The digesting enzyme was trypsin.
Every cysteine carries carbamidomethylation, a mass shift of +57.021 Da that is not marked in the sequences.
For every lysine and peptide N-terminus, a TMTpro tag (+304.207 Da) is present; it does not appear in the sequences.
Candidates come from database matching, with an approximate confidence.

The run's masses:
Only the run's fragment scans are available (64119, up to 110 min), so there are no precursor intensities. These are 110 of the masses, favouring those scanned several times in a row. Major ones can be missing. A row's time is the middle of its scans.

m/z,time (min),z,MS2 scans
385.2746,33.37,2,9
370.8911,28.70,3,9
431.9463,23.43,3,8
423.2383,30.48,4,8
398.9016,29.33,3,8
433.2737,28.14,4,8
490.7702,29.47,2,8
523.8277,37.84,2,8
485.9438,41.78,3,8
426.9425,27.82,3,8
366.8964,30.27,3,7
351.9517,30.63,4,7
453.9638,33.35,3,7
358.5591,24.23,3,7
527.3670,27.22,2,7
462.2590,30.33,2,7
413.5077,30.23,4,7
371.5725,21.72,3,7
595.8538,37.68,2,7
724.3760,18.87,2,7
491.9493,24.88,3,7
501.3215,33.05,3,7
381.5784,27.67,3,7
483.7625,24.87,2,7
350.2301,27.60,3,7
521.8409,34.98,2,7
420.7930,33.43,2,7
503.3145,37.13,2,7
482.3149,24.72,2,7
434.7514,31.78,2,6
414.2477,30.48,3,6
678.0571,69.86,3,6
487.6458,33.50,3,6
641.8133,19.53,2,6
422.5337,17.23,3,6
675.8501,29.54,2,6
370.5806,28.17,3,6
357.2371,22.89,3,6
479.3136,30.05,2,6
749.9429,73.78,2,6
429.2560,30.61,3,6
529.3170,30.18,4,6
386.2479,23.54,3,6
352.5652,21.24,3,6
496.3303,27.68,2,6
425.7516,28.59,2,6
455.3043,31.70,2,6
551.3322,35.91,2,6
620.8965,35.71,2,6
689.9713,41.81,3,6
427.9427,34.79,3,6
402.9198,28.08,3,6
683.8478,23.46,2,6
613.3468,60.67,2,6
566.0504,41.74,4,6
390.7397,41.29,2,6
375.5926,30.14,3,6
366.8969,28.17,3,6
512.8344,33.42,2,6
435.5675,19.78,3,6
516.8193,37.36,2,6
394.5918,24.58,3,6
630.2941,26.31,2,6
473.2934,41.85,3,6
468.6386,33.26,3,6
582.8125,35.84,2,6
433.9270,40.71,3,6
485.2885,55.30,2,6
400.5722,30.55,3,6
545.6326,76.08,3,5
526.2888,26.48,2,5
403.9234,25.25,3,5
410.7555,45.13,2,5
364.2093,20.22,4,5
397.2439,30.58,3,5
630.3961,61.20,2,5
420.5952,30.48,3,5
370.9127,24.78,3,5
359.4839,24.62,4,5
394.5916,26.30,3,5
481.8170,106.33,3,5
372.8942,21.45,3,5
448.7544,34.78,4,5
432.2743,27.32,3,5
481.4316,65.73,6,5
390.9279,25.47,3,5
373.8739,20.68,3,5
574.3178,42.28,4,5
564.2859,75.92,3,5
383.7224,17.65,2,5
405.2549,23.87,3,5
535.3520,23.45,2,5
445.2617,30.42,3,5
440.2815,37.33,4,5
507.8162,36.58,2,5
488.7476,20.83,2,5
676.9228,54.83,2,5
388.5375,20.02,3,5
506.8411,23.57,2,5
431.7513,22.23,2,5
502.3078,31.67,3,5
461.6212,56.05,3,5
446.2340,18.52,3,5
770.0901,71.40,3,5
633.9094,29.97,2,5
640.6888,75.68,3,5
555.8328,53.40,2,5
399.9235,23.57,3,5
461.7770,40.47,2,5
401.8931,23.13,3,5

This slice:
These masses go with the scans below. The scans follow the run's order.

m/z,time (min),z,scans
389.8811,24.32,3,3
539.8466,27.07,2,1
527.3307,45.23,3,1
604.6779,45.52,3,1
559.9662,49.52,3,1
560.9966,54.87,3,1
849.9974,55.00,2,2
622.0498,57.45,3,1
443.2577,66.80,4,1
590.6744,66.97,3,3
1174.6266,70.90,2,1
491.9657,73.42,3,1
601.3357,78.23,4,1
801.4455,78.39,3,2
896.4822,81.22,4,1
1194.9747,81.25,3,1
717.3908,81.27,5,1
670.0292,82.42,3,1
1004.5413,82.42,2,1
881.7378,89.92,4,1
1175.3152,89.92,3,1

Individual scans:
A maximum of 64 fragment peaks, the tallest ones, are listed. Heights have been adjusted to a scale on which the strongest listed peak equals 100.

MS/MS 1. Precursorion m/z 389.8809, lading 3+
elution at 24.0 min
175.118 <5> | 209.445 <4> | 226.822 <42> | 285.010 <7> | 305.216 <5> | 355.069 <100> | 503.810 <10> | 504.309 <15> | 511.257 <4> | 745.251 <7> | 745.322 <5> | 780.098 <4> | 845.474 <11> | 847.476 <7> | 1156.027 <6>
Fragment matches: none made
Peptide candidates: no reliable match

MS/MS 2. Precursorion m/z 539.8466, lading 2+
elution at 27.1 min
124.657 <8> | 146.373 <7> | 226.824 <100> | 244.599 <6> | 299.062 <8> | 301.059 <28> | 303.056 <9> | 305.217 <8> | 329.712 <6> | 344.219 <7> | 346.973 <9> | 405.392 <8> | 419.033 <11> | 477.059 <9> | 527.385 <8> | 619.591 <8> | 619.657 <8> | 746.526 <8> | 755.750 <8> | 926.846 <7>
Fragment matches: none made
Peptide candidates: not identified

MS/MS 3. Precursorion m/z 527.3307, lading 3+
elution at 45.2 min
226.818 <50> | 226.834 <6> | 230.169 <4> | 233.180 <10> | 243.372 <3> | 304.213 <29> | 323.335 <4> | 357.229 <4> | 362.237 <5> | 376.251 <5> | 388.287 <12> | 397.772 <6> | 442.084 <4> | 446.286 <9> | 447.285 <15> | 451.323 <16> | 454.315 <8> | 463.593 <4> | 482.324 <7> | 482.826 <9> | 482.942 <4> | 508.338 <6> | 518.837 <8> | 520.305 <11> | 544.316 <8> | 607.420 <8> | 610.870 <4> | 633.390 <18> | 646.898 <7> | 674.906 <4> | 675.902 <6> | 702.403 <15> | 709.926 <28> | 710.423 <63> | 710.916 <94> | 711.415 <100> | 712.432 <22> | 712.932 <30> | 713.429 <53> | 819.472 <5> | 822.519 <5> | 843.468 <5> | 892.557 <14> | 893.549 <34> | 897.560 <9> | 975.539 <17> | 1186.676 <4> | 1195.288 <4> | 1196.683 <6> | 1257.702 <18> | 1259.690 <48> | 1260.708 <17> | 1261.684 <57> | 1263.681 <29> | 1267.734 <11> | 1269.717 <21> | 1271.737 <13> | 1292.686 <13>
Fragment matches: 544.32 [y4], 454.32 [b3²⁺], 518.84 [b4²⁺], 646.90 [b6²⁺], 397.77 [b2²⁺], 843.47 [y7]
Peptide candidates:
- KGIEQQLR (confidence 0.65)
- anything else (confidence 0.35)

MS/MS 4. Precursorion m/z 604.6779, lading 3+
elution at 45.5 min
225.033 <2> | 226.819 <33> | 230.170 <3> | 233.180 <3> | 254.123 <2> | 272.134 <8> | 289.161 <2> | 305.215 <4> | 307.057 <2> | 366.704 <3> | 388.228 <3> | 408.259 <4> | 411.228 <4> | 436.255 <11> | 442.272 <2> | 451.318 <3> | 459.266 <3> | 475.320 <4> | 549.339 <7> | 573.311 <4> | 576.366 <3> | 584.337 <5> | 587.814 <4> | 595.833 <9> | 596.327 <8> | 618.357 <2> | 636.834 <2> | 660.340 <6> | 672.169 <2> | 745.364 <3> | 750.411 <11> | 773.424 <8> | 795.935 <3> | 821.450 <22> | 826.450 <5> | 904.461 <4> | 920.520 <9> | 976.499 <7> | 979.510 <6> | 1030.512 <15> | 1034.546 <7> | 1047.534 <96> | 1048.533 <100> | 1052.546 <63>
Fragment matches: 821.45 [b5], 436.26 [b1], 750.41 [b4], 920.52 [b6], 595.83 [b8²⁺], 549.34 [b2], 408.26 [a1], 305.22 [whole tag], 388.23 [y6²⁺], 618.36 [b3-H2O]
Peptide candidates:
- MISNAVNRLMISR with an M+3 precursor (confidence 0.95)

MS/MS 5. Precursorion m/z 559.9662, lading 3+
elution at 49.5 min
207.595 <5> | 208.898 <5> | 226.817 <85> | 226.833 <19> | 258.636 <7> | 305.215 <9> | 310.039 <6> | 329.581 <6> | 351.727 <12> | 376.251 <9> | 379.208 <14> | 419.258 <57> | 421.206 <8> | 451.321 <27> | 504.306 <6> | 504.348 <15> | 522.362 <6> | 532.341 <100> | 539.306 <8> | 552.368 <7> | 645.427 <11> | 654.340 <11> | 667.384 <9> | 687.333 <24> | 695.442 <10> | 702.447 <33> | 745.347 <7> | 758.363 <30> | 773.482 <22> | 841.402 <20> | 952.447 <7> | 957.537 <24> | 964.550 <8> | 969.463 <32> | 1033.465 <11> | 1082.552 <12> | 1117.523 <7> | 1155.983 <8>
Fragment matches: 532.34 [b2], 419.26 [b1], 702.45 [b4], 969.46 [y10-CH4SO], 758.36 [y7], 687.33 [y6], 773.48 [b5], 841.40 [y8-CH4SO], 504.35 [a2], 379.21 [y3], 1082.55 [y11-CH4SO], 645.43 [b3], 1033.47 [y10], 305.22 [whole tag], 258.64 [y4²⁺]
Peptide candidates:
- NIIGAM[Oxidation]AGNHGFR (confidence 0.99)

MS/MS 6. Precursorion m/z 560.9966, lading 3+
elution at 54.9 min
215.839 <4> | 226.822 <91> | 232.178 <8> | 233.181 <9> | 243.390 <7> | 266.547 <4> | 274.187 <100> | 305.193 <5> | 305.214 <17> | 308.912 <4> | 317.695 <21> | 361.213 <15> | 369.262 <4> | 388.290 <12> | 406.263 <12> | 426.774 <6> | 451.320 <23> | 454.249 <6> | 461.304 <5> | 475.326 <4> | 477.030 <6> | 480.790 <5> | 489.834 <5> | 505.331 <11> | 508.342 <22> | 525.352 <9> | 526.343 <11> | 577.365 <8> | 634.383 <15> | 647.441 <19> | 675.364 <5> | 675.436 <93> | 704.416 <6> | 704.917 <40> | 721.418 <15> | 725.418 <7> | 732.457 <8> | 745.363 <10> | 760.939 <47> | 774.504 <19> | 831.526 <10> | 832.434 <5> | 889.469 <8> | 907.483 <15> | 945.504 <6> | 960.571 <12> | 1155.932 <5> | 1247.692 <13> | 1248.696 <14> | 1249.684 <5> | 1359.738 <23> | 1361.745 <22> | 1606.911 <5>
Fragment matches: 675.44 [b4], 451.32 [y1], 508.34 [y2], 317.70 [y4²⁺], 647.44 [a4], 774.50 [b5], 305.21 [whole tag], 634.38 [y4], 907.48 [y7], 361.21 [y5²⁺], 721.42 [y5], 406.26 [b1], 960.57 [b7], 505.33 [b2], 831.53 [b6], 889.47 [y7-H2O], 577.37 [y3], 454.25 [y7²⁺]
Peptide candidates:
- TVGLVGESGS[Dehydrated]GK (confidence 0.90)

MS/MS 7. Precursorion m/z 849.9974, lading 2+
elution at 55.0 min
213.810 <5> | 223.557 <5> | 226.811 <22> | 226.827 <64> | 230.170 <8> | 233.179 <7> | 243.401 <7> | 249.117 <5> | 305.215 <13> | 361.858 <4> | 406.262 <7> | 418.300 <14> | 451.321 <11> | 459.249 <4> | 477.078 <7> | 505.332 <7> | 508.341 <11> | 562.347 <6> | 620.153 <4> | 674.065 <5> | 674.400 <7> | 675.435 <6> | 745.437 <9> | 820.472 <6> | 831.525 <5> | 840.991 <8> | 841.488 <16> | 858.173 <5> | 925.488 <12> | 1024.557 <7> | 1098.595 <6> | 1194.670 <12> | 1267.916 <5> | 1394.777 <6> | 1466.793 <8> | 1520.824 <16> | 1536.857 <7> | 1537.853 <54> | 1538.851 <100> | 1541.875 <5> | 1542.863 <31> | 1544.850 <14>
Against scan 6, the neutral mass is about 18.01 Da heavier. Recurring here: scan 6's b1, b2, b4, b6, y1 and y2. Moved by the same mass: that scan's y7 to 925.49.
Fragment matches: 841.49 [prec-NH3²⁺], 305.22 [whole tag], 1194.67 [y10], 925.49 [y7], 451.32 [y1], 508.34 [y2], 840.99 [prec-H2O²⁺], 1024.56 [y8], 406.26 [b1], 505.33 [b2], 562.35 [b3], 675.44 [b4], 831.53 [b6]
Peptide candidates:
- TVGLVGESGSGK (confidence 0.99)

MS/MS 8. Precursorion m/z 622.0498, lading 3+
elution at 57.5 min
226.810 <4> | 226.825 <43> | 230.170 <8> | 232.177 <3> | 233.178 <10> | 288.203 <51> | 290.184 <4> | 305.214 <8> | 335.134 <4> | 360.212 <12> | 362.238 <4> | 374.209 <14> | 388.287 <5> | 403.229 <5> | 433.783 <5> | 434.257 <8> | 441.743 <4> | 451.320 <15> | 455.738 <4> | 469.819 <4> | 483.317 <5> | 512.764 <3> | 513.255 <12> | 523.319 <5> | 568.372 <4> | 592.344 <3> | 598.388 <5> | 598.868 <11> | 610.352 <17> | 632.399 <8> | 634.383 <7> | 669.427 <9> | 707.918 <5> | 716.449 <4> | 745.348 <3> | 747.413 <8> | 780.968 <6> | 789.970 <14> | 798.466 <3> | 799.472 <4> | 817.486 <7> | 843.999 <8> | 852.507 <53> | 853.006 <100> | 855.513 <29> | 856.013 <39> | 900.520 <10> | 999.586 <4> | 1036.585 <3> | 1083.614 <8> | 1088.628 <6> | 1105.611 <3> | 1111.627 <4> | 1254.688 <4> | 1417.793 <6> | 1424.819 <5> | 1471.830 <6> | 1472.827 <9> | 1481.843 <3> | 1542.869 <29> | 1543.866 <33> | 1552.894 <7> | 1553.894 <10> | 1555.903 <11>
Fragment matches: 451.32 [y1], 669.43 [y3], 434.26 [b1], 305.21 [whole tag], 433.78 [b2²⁺], 483.32 [b3²⁺], 598.39 [y2], 441.74 [y5-NH3²⁺], 798.47 [y4]
Peptide candidates:
- EKVTEAFK (confidence 0.90)

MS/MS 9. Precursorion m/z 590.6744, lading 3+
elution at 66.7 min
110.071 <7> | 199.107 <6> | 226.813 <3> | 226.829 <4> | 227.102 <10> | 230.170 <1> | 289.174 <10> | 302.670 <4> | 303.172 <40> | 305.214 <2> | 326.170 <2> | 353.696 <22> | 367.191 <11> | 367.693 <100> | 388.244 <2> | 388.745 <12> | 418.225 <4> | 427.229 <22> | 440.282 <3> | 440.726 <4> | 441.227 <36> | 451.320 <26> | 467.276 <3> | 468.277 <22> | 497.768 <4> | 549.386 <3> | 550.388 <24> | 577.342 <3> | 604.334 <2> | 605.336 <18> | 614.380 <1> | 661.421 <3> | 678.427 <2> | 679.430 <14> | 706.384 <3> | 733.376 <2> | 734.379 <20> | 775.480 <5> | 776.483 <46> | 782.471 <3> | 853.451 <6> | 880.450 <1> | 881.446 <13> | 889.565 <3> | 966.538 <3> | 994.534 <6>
Fragment matches: 367.69 [b3²⁺], 776.48 [y4], 303.17 [b2²⁺], 441.23 [b4²⁺], 451.32 [y1], 550.39 [y2], 468.28 [b1], 734.38 [b3], 605.34 [b2], 679.43 [y3], 881.45 [b4], 388.75 [y4²⁺], 227.10 [internal PE], 110.07 [imm(H)], 199.11 [internal PE-CO], 853.45 [a4], 994.53 [b5], 497.77 [b5²⁺], 706.38 [a3], 966.54 [a5], 661.42 [y3-H2O], 577.34 [a2], 440.28 [a1], 889.57 [y5], 326.17 [internal PEV], 305.21 [whole tag]
Peptide candidates:
- YHEFLPEVK (confidence 0.99)

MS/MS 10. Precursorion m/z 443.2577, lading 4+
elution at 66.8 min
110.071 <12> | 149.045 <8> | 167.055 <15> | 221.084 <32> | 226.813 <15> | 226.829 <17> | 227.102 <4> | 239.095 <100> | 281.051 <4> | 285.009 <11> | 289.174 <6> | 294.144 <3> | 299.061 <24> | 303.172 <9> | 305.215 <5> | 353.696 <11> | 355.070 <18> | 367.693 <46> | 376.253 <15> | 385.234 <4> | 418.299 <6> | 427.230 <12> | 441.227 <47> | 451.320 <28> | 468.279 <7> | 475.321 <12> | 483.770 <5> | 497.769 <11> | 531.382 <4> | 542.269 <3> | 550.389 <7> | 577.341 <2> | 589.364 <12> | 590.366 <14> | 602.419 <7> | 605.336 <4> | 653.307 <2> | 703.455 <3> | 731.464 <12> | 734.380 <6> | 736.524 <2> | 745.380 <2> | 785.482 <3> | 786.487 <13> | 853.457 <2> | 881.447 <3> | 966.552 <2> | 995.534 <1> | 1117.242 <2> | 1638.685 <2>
The same neutral mass as scan 9, at another charge and at about the same time. Recurring here: scan 9's b2²⁺, b3, b3²⁺, b4, b4²⁺, b5²⁺, y1 and y2.
Fragment matches: 441.23 [b4²⁺], 367.69 [b3²⁺], 451.32 [y1], 110.07 [imm(H)], 497.77 [b5²⁺], 303.17 [b2²⁺], 550.39 [y2], 468.28 [b1], 734.38 [b3], 305.22 [whole tag], 605.34 [b2], 881.45 [b4], 853.46 [a4], 577.34 [a2]
Peptide candidates:
- YHEFLPEVK (confidence 0.99)

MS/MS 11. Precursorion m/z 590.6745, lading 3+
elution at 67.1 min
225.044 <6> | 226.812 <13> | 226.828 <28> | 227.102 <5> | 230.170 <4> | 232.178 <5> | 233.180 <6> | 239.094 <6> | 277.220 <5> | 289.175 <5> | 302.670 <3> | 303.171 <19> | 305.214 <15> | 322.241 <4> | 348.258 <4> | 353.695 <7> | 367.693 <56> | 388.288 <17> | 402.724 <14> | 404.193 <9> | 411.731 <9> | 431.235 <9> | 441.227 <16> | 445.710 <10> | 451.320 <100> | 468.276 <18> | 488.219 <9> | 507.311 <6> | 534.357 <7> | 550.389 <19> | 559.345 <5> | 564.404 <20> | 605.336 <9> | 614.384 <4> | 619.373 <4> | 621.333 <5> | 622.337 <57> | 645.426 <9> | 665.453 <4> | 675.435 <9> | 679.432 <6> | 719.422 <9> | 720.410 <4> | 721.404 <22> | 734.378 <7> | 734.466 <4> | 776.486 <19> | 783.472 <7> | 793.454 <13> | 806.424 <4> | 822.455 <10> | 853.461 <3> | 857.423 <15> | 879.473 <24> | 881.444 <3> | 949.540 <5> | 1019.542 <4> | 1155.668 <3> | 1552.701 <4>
Same neutral mass as scan 10, in a different charge state and at about the same time. The peaks in common include that scan's b2, b2²⁺, b3, b3²⁺, b4, b4²⁺, y1 and y2.
Fragment matches: 451.32 [y1], 367.69 [b3²⁺], 776.49 [y4], 303.17 [b2²⁺], 550.39 [y2], 468.28 [b1], 441.23 [b4²⁺], 305.21 [whole tag], 605.34 [b2], 734.38 [b3], 679.43 [y3], 881.44 [b4]
Peptide candidates:
- YHEFLPEVK (confidence 0.99)

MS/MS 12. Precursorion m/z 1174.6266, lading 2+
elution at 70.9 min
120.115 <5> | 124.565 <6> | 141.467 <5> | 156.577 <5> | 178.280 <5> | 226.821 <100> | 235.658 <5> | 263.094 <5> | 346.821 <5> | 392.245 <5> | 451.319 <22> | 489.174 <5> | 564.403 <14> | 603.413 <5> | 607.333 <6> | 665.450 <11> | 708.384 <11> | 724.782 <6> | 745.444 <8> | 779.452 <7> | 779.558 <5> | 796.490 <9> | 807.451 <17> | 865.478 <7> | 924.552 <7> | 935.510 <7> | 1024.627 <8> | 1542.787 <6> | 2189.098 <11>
Fragment matches: 451.32 [y1], 807.45 [b5], 564.40 [y2], 665.45 [y3], 708.38 [b4], 796.49 [y4], 935.51 [b7], 924.55 [y6], 779.45 [a5], 607.33 [b3], 392.25 [b1]
Peptide candidates:
- SQSTVGAGDSMVGAMTLK (confidence 0.99)

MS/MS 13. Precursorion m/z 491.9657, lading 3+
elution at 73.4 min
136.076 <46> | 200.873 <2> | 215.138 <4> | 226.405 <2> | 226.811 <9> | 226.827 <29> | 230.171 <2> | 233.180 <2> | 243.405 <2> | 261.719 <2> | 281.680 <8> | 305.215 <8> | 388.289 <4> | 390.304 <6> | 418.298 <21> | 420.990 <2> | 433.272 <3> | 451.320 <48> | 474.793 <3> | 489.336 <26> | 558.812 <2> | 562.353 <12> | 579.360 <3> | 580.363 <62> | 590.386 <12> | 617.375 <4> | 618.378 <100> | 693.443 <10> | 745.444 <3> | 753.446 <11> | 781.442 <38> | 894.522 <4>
Fragment matches: 618.38 [b3], 580.36 [y2], 451.32 [y1], 136.08 [imm(Y)], 781.44 [b4], 489.34 [b2], 418.30 [b1], 590.39 [a3], 562.35 [y2-H2O], 753.45 [a4], 693.44 [y3], 305.22 [whole tag], 281.68 [y2-H2O²⁺], 390.30 [a1], 894.52 [b5]
Peptide candidates:
- LAEYLEK (confidence 0.99)

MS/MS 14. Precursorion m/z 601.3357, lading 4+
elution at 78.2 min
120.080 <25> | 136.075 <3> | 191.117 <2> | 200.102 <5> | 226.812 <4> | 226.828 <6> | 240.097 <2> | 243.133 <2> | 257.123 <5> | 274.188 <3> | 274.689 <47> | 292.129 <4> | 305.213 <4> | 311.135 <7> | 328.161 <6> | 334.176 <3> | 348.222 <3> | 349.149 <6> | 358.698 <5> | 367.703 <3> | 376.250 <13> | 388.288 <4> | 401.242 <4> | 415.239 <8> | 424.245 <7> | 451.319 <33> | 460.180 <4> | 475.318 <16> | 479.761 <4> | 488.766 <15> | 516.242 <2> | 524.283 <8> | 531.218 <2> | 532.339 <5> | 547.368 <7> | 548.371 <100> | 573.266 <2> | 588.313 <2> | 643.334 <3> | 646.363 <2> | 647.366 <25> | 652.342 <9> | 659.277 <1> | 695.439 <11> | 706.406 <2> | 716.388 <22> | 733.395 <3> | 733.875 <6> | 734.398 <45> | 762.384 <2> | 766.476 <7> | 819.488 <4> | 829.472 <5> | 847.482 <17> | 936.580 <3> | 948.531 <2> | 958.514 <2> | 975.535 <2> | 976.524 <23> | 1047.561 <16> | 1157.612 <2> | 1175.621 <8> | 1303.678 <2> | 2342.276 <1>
Fragment matches: 548.37 [y2], 274.69 [y2²⁺], 734.40 [b5], 451.32 [y1], 120.08 [imm(F)], 647.37 [b4], 976.52 [b7], 716.39 [b5-H2O], 847.48 [b6], 1047.56 [b8], 475.32 [b2], 376.25 [b1], 695.44 [y3], 1175.62 [b9], 766.48 [y4], 349.15 [internal QYG], 328.16 [internal AQQ], 532.34 [b3], 257.12 [internal QQ], 829.47 [b6-H2O], 200.10 [internal AQ], 305.21 [whole tag], 819.49 [a6], 292.13 [internal QY], 348.22 [y3²⁺], 136.08 [imm(Y)], 936.58 [y6], 334.18 [internal YGI], 243.13 [internal LE], 958.51 [b7-H2O], 1303.68 [b10], 948.53 [a7], 1157.61 [b9-H2O], 706.41 [a5]
Peptide candidates:
- AVGDSLEAQQYGIAFPK (confidence 0.99)

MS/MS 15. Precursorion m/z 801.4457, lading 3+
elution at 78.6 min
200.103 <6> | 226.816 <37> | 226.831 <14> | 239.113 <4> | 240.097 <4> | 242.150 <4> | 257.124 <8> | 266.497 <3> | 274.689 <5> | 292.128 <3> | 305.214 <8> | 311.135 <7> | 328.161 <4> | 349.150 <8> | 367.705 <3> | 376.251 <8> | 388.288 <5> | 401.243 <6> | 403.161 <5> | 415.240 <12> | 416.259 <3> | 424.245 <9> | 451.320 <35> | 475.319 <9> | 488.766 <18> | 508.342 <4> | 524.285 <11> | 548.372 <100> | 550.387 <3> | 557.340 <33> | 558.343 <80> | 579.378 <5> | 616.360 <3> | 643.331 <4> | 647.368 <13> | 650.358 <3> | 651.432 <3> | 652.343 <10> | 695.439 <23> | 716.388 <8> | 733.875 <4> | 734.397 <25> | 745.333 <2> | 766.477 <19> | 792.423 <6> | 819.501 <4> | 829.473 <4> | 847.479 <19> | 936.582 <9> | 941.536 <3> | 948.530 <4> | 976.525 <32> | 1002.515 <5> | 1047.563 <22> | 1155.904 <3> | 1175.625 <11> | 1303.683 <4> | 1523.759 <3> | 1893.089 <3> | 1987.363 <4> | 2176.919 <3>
The same neutral mass as scan 14, in a different charge state and at about the same time. Recurring here: that scan's b9, b10, y1, y2, y2²⁺, y3, y4 and y6.
Fragment matches: 548.37 [y2], 451.32 [y1], 976.53 [b7], 734.40 [b5], 695.44 [y3], 1047.56 [b8], 847.48 [b6], 766.48 [y4], 647.37 [b4], 1175.63 [b9], 475.32 [b2], 936.58 [y6], 349.15 [internal QYG], 305.21 [whole tag], 716.39 [b5-H2O], 376.25 [b1], 257.12 [internal QQ], 200.10 [internal AQ], 274.69 [y2²⁺], 948.53 [a7], 328.16 [internal AQQ], 1303.68 [b10], 242.15 [internal GIA], 829.47 [b6-H2O], 292.13 [internal QY], 1523.76 [b12]
Peptide candidates:
- AVGDSLEAQQYGIAFPK (confidence 0.99)

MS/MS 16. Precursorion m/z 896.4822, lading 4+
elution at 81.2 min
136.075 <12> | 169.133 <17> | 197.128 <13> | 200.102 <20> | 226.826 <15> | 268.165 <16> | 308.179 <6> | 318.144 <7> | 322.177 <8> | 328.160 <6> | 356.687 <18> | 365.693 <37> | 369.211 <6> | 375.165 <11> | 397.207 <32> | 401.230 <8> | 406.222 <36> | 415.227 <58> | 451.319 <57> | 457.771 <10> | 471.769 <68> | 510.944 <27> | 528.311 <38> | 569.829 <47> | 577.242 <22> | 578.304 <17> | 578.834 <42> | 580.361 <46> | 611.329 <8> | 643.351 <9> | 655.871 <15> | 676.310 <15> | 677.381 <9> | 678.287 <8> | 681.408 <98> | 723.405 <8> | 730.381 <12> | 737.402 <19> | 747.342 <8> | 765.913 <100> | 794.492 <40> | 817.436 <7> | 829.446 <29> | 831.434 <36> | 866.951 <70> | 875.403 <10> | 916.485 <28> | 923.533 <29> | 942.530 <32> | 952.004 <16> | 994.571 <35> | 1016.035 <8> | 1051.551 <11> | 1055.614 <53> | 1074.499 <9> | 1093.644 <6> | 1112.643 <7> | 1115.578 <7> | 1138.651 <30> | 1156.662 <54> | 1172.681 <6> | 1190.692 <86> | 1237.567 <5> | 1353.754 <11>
Fragment matches: 765.91 [b12²⁺], 681.41 [y3], 1190.69 [y8], 866.95 [b14²⁺], 471.77 [b6²⁺], 415.23 [b5²⁺], 451.32 [y1], 1156.66 [b8], 1055.61 [b7], 569.83 [b8-H2O²⁺], 580.36 [y2], 578.83 [b8²⁺], 794.49 [y4], 528.31 [b7²⁺], 365.69 [b4²⁺], 406.22 [b5-H2O²⁺], 831.43 [b13²⁺], 994.57 [y6], 942.53 [b6], 397.21 [internal PVAE], 1138.65 [b8-H2O], 923.53 [y5], 829.45 [b5], 916.49 [b15²⁺], 577.24 [internal PGYGMA], 200.10 [internal AQ], 737.40 [b11²⁺], 356.69 [b4-H2O²⁺], 169.13 [internal PV-CO], 952.00 [b16²⁺], 268.17 [internal PVA], 655.87 [b10²⁺], 197.13 [internal PV], 136.08 [imm(Y)], 730.38 [b4], 375.17 [internal PGYG], 1353.75 [y9], 1051.55 [b18²⁺], 677.38 [y9²⁺], 643.35 [b3], 1016.04 [b17²⁺], 322.18 [b3²⁺], 318.14 [internal PGY], 1115.58 [b19²⁺], 1093.64 [y7], 328.16 [internal QAQ], 1172.68 [y8-H2O], 369.21 [internal ITPG]
Peptide candidates:
- NSHSVIITPGYGMAVAQAQYPVAEITEK (confidence 0.99)

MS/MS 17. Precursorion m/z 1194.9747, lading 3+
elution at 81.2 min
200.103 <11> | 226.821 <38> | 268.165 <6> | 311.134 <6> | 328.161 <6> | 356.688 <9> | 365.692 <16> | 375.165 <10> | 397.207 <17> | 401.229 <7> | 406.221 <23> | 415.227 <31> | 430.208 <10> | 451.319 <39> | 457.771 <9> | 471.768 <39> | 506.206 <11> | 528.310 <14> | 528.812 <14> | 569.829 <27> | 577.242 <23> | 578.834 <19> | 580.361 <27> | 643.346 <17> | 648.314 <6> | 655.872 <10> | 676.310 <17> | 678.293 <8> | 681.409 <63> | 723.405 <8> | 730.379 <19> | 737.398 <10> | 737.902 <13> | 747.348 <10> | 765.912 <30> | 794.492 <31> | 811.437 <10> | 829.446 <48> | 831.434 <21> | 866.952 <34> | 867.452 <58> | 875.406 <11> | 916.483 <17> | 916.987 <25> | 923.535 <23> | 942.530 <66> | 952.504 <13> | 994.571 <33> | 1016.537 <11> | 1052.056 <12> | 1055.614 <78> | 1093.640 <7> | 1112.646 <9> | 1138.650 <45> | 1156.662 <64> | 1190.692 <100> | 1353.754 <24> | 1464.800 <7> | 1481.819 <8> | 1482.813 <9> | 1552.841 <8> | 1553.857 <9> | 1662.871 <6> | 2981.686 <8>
The same neutral mass as scan 16, at another charge and at about the same time. The peaks in common include scan 16's y2, y3, y4, y5, y6, y7, y8 and y9.
Fragment matches: 1190.69 [y8], 1055.61 [b7], 942.53 [b6], 1156.66 [b8], 681.41 [y3], 867.45 [b14²⁺ iso1], 829.45 [b5], 1138.65 [b8-H2O], 471.77 [b6²⁺], 451.32 [y1], 866.95 [b14²⁺], 994.57 [y6], 415.23 [b5²⁺], 794.49 [y4], 765.91 [b12²⁺], 580.36 [y2], 569.83 [b8-H2O²⁺], 916.99 [b15²⁺ iso1], 1353.75 [y9], 923.54 [y5], 577.24 [internal PGYGMA], 406.22 [b5-H2O²⁺], 831.43 [b13²⁺], 578.83 [b8²⁺], 730.38 [b4], 397.21 [internal PVAE], 916.48 [b15²⁺], 643.35 [b3], 365.69 [b4²⁺], 528.81 [b7²⁺ iso1], 528.31 [b7²⁺], 737.90 [b11²⁺ iso1], 506.21 [internal PGYGM], 200.10 [internal AQ], 375.17 [internal PGYG], 811.44 [b5-H2O], 737.40 [b11²⁺], 655.87 [b10²⁺], 356.69 [b4-H2O²⁺], 1482.81 [y10 iso1], 1553.86 [y11 iso1], 1481.82 [y10], 1552.84 [y11], 1464.80 [y10-NH3], 1093.64 [y7], 328.16 [internal QAQ], 268.17 [internal PVA]
Peptide candidates:
- NSHSVIITPGYGMAVAQAQYPVAEITEK (confidence 0.99)

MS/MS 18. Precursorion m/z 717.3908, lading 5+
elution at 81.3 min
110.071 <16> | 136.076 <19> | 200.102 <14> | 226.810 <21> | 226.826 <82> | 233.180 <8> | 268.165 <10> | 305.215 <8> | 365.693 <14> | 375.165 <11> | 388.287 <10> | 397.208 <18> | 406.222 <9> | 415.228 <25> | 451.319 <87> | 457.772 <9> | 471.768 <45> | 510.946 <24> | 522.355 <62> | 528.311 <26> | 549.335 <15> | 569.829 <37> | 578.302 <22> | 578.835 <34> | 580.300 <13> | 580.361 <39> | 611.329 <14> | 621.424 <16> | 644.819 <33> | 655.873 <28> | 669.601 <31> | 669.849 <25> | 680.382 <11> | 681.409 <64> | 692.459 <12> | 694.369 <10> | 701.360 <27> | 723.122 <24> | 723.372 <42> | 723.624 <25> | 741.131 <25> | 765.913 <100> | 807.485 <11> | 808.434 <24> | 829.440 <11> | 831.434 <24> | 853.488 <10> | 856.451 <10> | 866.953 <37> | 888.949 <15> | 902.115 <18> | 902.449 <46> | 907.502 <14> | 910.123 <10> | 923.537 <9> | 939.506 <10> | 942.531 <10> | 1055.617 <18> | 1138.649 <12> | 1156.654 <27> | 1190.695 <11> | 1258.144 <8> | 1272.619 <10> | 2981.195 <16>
Same neutral mass as scan 17, in a different charge state and at about the same time. Recurring here: scan 17's b12²⁺, b13²⁺, b14²⁺, y1, y2, y3, y5 and y8.
Fragment matches: 765.91 [b12²⁺], 451.32 [y1], 681.41 [y3], 471.77 [b6²⁺], 580.36 [y2], 569.83 [b8-H2O²⁺], 866.95 [b14²⁺], 578.84 [b8²⁺], 655.87 [b10²⁺], 1156.65 [b8], 528.31 [b7²⁺], 415.23 [b5²⁺], 831.43 [b13²⁺], 136.08 [imm(Y)], 397.21 [internal PVAE], 1055.62 [b7], 110.07 [imm(H)], 365.69 [b4²⁺], 200.10 [internal AQ], 1138.65 [b8-H2O], 829.44 [b5], 1190.70 [y8], 375.17 [internal PGYG], 942.53 [b6], 268.17 [internal PVA], 923.54 [y5], 406.22 [b5-H2O²⁺], 305.22 [whole tag]
Peptide candidates:
- NSHSVIITPGYGMAVAQAQYPVAEITEK (confidence 0.99)

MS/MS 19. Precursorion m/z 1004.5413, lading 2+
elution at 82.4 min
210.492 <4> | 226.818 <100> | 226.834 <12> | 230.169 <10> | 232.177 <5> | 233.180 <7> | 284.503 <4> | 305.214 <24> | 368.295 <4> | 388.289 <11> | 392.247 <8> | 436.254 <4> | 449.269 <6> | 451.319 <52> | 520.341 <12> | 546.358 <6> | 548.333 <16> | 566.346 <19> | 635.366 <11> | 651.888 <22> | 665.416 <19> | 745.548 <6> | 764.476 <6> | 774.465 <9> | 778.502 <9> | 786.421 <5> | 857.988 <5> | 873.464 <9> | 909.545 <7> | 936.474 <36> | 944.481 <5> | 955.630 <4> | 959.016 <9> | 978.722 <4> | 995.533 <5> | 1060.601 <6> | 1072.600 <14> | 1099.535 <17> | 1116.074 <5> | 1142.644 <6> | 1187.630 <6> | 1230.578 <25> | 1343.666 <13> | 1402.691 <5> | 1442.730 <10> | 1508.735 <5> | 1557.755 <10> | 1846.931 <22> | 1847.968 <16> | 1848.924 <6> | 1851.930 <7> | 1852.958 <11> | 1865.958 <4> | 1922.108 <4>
Fragment matches: 451.32 [y1], 936.47 [b6], 1230.58 [b8], 305.21 [whole tag], 566.35 [y2], 665.42 [y3], 1099.54 [b7], 548.33 [b3], 1072.60 [y6], 1343.67 [b9], 520.34 [a3], 635.37 [b4], 1442.73 [b10], 1557.76 [b11], 778.50 [y4], 392.25 [b1], 909.55 [y5], 449.27 [b2], 1187.63 [y7], 995.53 [prec-H2O²⁺]
Peptide candidates:
- SGVSWDYMIVDK (confidence 0.99)

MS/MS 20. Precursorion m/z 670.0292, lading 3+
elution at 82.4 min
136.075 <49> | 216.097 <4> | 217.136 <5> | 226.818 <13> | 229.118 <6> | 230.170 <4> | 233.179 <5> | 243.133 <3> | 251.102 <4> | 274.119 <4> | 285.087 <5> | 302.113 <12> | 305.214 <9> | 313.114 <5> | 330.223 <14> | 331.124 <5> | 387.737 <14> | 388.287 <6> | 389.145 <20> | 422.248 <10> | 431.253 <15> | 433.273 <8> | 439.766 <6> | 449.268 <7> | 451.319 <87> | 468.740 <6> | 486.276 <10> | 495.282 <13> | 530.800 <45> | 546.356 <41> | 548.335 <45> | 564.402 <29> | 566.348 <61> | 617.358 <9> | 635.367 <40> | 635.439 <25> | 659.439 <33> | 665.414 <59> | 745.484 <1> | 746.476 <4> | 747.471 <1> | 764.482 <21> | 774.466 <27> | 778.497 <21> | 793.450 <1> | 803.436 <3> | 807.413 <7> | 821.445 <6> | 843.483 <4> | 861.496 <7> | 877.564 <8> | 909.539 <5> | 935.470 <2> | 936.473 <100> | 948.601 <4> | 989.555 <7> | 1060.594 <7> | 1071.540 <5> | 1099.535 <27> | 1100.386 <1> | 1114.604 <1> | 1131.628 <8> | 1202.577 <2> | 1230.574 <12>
The same neutral mass as scan 19, in a different charge state and at about the same time. The peaks in common include scan 19's b6, b7, b8, y1, y2, y3, y4 and y5.
Fragment matches: 936.47 [b6], 451.32 [y1], 566.35 [y2], 665.41 [y3], 136.08 [imm(Y)], 548.34 [b3], 635.37 [b4], 1099.54 [b7], 778.50 [y4], 389.15 [internal SWD], 431.25 [b2-H2O], 302.11 [internal WD], 1230.57 [b8], 305.21 [whole tag], 617.36 [b4-H2O], 449.27 [b2], 821.45 [b5], 1071.54 [a7], 909.54 [y5], 274.12 [internal SW], 803.44 [b5-H2O], 1202.58 [a8], 793.45 [a5]
Peptide candidates:
- SGVSWDYMIVDK (confidence 0.99)
Likely also present: GALIDSQAAIEALK/3 at m/z 670.07, with 433.27 [b2], 546.36 [b3], 564.40 [y2], 635.44 [y3], 659.44 [b4], 764.48 [y4], 774.47 [b5], 861.50 [b6], 877.56 [y5], 948.60 [y6], 989.56 [b7], 1060.59 [b8], 1131.63 [b9]

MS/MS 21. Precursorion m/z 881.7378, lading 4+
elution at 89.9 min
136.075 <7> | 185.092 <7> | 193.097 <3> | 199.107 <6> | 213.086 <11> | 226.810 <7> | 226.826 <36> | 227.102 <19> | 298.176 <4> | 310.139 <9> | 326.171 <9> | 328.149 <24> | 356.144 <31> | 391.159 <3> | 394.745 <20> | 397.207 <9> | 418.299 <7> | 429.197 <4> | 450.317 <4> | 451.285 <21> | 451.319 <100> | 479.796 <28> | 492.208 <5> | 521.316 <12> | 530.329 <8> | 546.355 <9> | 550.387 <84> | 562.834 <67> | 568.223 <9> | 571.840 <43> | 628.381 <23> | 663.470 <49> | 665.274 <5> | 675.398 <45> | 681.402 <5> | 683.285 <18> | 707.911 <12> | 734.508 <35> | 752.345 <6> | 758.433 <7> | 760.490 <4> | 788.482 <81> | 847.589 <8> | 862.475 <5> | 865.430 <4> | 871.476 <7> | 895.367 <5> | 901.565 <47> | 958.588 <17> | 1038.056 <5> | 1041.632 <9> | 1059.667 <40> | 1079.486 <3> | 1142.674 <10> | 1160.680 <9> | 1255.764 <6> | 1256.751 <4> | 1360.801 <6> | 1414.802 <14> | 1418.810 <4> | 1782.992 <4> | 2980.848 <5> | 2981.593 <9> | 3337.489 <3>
Fragment matches: 451.32 [y1], 550.39 [y2], 788.48 [b5], 663.47 [y3], 901.57 [b6], 675.40 [b4], 1059.67 [y7], 734.51 [y4], 356.14 [internal PEE], 328.15 [internal TPE], 227.10 [internal PE], 683.29 [internal PETPEE], 958.59 [b7], 1414.80 [y10], 707.91 [y10²⁺], 213.09 [internal PD], 1142.67 [b9-H2O], 397.21 [internal PDLA], 546.36 [b3], 310.14 [internal TPE-H2O], 1160.68 [b9], 568.22 [internal PEEPD], 326.17 [internal PDL], 1041.63 [b8-H2O], 847.59 [y5], 185.09 [internal PD-CO], 871.48 [y13²⁺], 758.43 [y11²⁺], 418.30 [b1], 136.08 [imm(Y)], 1360.80 [b11], 1255.76 [b10-H2O], 199.11 [internal TP], 862.48 [y13-H2O²⁺], 760.49 [a5], 429.20 [internal TTPE], 1782.99 [b15]
Peptide candidates:
- LGAEIIGTTLSGYTTPETPEEPDLALVK (confidence 0.99)

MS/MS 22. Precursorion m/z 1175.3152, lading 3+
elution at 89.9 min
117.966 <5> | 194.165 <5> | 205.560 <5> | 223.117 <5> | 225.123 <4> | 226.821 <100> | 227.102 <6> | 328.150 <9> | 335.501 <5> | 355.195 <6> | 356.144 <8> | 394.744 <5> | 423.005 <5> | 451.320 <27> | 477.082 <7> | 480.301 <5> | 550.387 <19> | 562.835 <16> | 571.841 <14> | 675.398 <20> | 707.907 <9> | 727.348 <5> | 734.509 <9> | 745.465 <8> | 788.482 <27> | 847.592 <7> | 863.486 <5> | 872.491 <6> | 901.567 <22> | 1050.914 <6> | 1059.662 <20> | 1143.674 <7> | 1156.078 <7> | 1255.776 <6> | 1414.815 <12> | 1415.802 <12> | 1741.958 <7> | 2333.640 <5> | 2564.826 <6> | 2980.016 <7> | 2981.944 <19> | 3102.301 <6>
Same neutral mass as scan 21, at another charge and at about the same time. Shared peaks include that scan's b6, y1, y2, y4, y5, y7, y10 and y10²⁺.
Fragment matches: 788.48 [b5], 451.32 [y1], 901.57 [b6], 675.40 [b4], 1059.66 [y7], 550.39 [y2], 1414.82 [y10], 734.51 [y4], 328.15 [internal TPE], 707.91 [y10²⁺], 356.14 [internal PEE], 1741.96 [y13], 847.59 [y5]
Peptide candidates:
- LGAEIIGTTLSGYTTPETPEEPDLALVK (confidence 0.90)

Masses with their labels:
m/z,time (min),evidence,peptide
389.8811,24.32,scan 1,unknown
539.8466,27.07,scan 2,unknown
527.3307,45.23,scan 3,KGIEQQLR (uncertain)
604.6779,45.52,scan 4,MISNAVNRLMISR with an M+3 precursor
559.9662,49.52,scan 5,NIIGAM[Oxidation]AGNHGFR
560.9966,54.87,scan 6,TVGLVGESGS[Dehydrated]GK
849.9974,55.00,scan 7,TVGLVGESGSGK
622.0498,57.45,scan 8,EKVTEAFK
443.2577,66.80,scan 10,YHEFLPEVK
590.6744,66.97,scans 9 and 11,YHEFLPEVK
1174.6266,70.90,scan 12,SQSTVGAGDSMVGAMTLK
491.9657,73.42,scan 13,LAEYLEK
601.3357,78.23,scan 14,AVGDSLEAQQYGIAFPK
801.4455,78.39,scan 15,AVGDSLEAQQYGIAFPK
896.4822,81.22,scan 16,NSHSVIITPGYGMAVAQAQYPVAEITEK
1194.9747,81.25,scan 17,NSHSVIITPGYGMAVAQAQYPVAEITEK
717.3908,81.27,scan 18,NSHSVIITPGYGMAVAQAQYPVAEITEK
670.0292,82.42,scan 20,SGVSWDYMIVDK
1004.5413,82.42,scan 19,SGVSWDYMIVDK
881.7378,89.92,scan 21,LGAEIIGTTLSGYTTPETPEEPDLALVK
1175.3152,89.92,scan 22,LGAEIIGTTLSGYTTPETPEEPDLALVK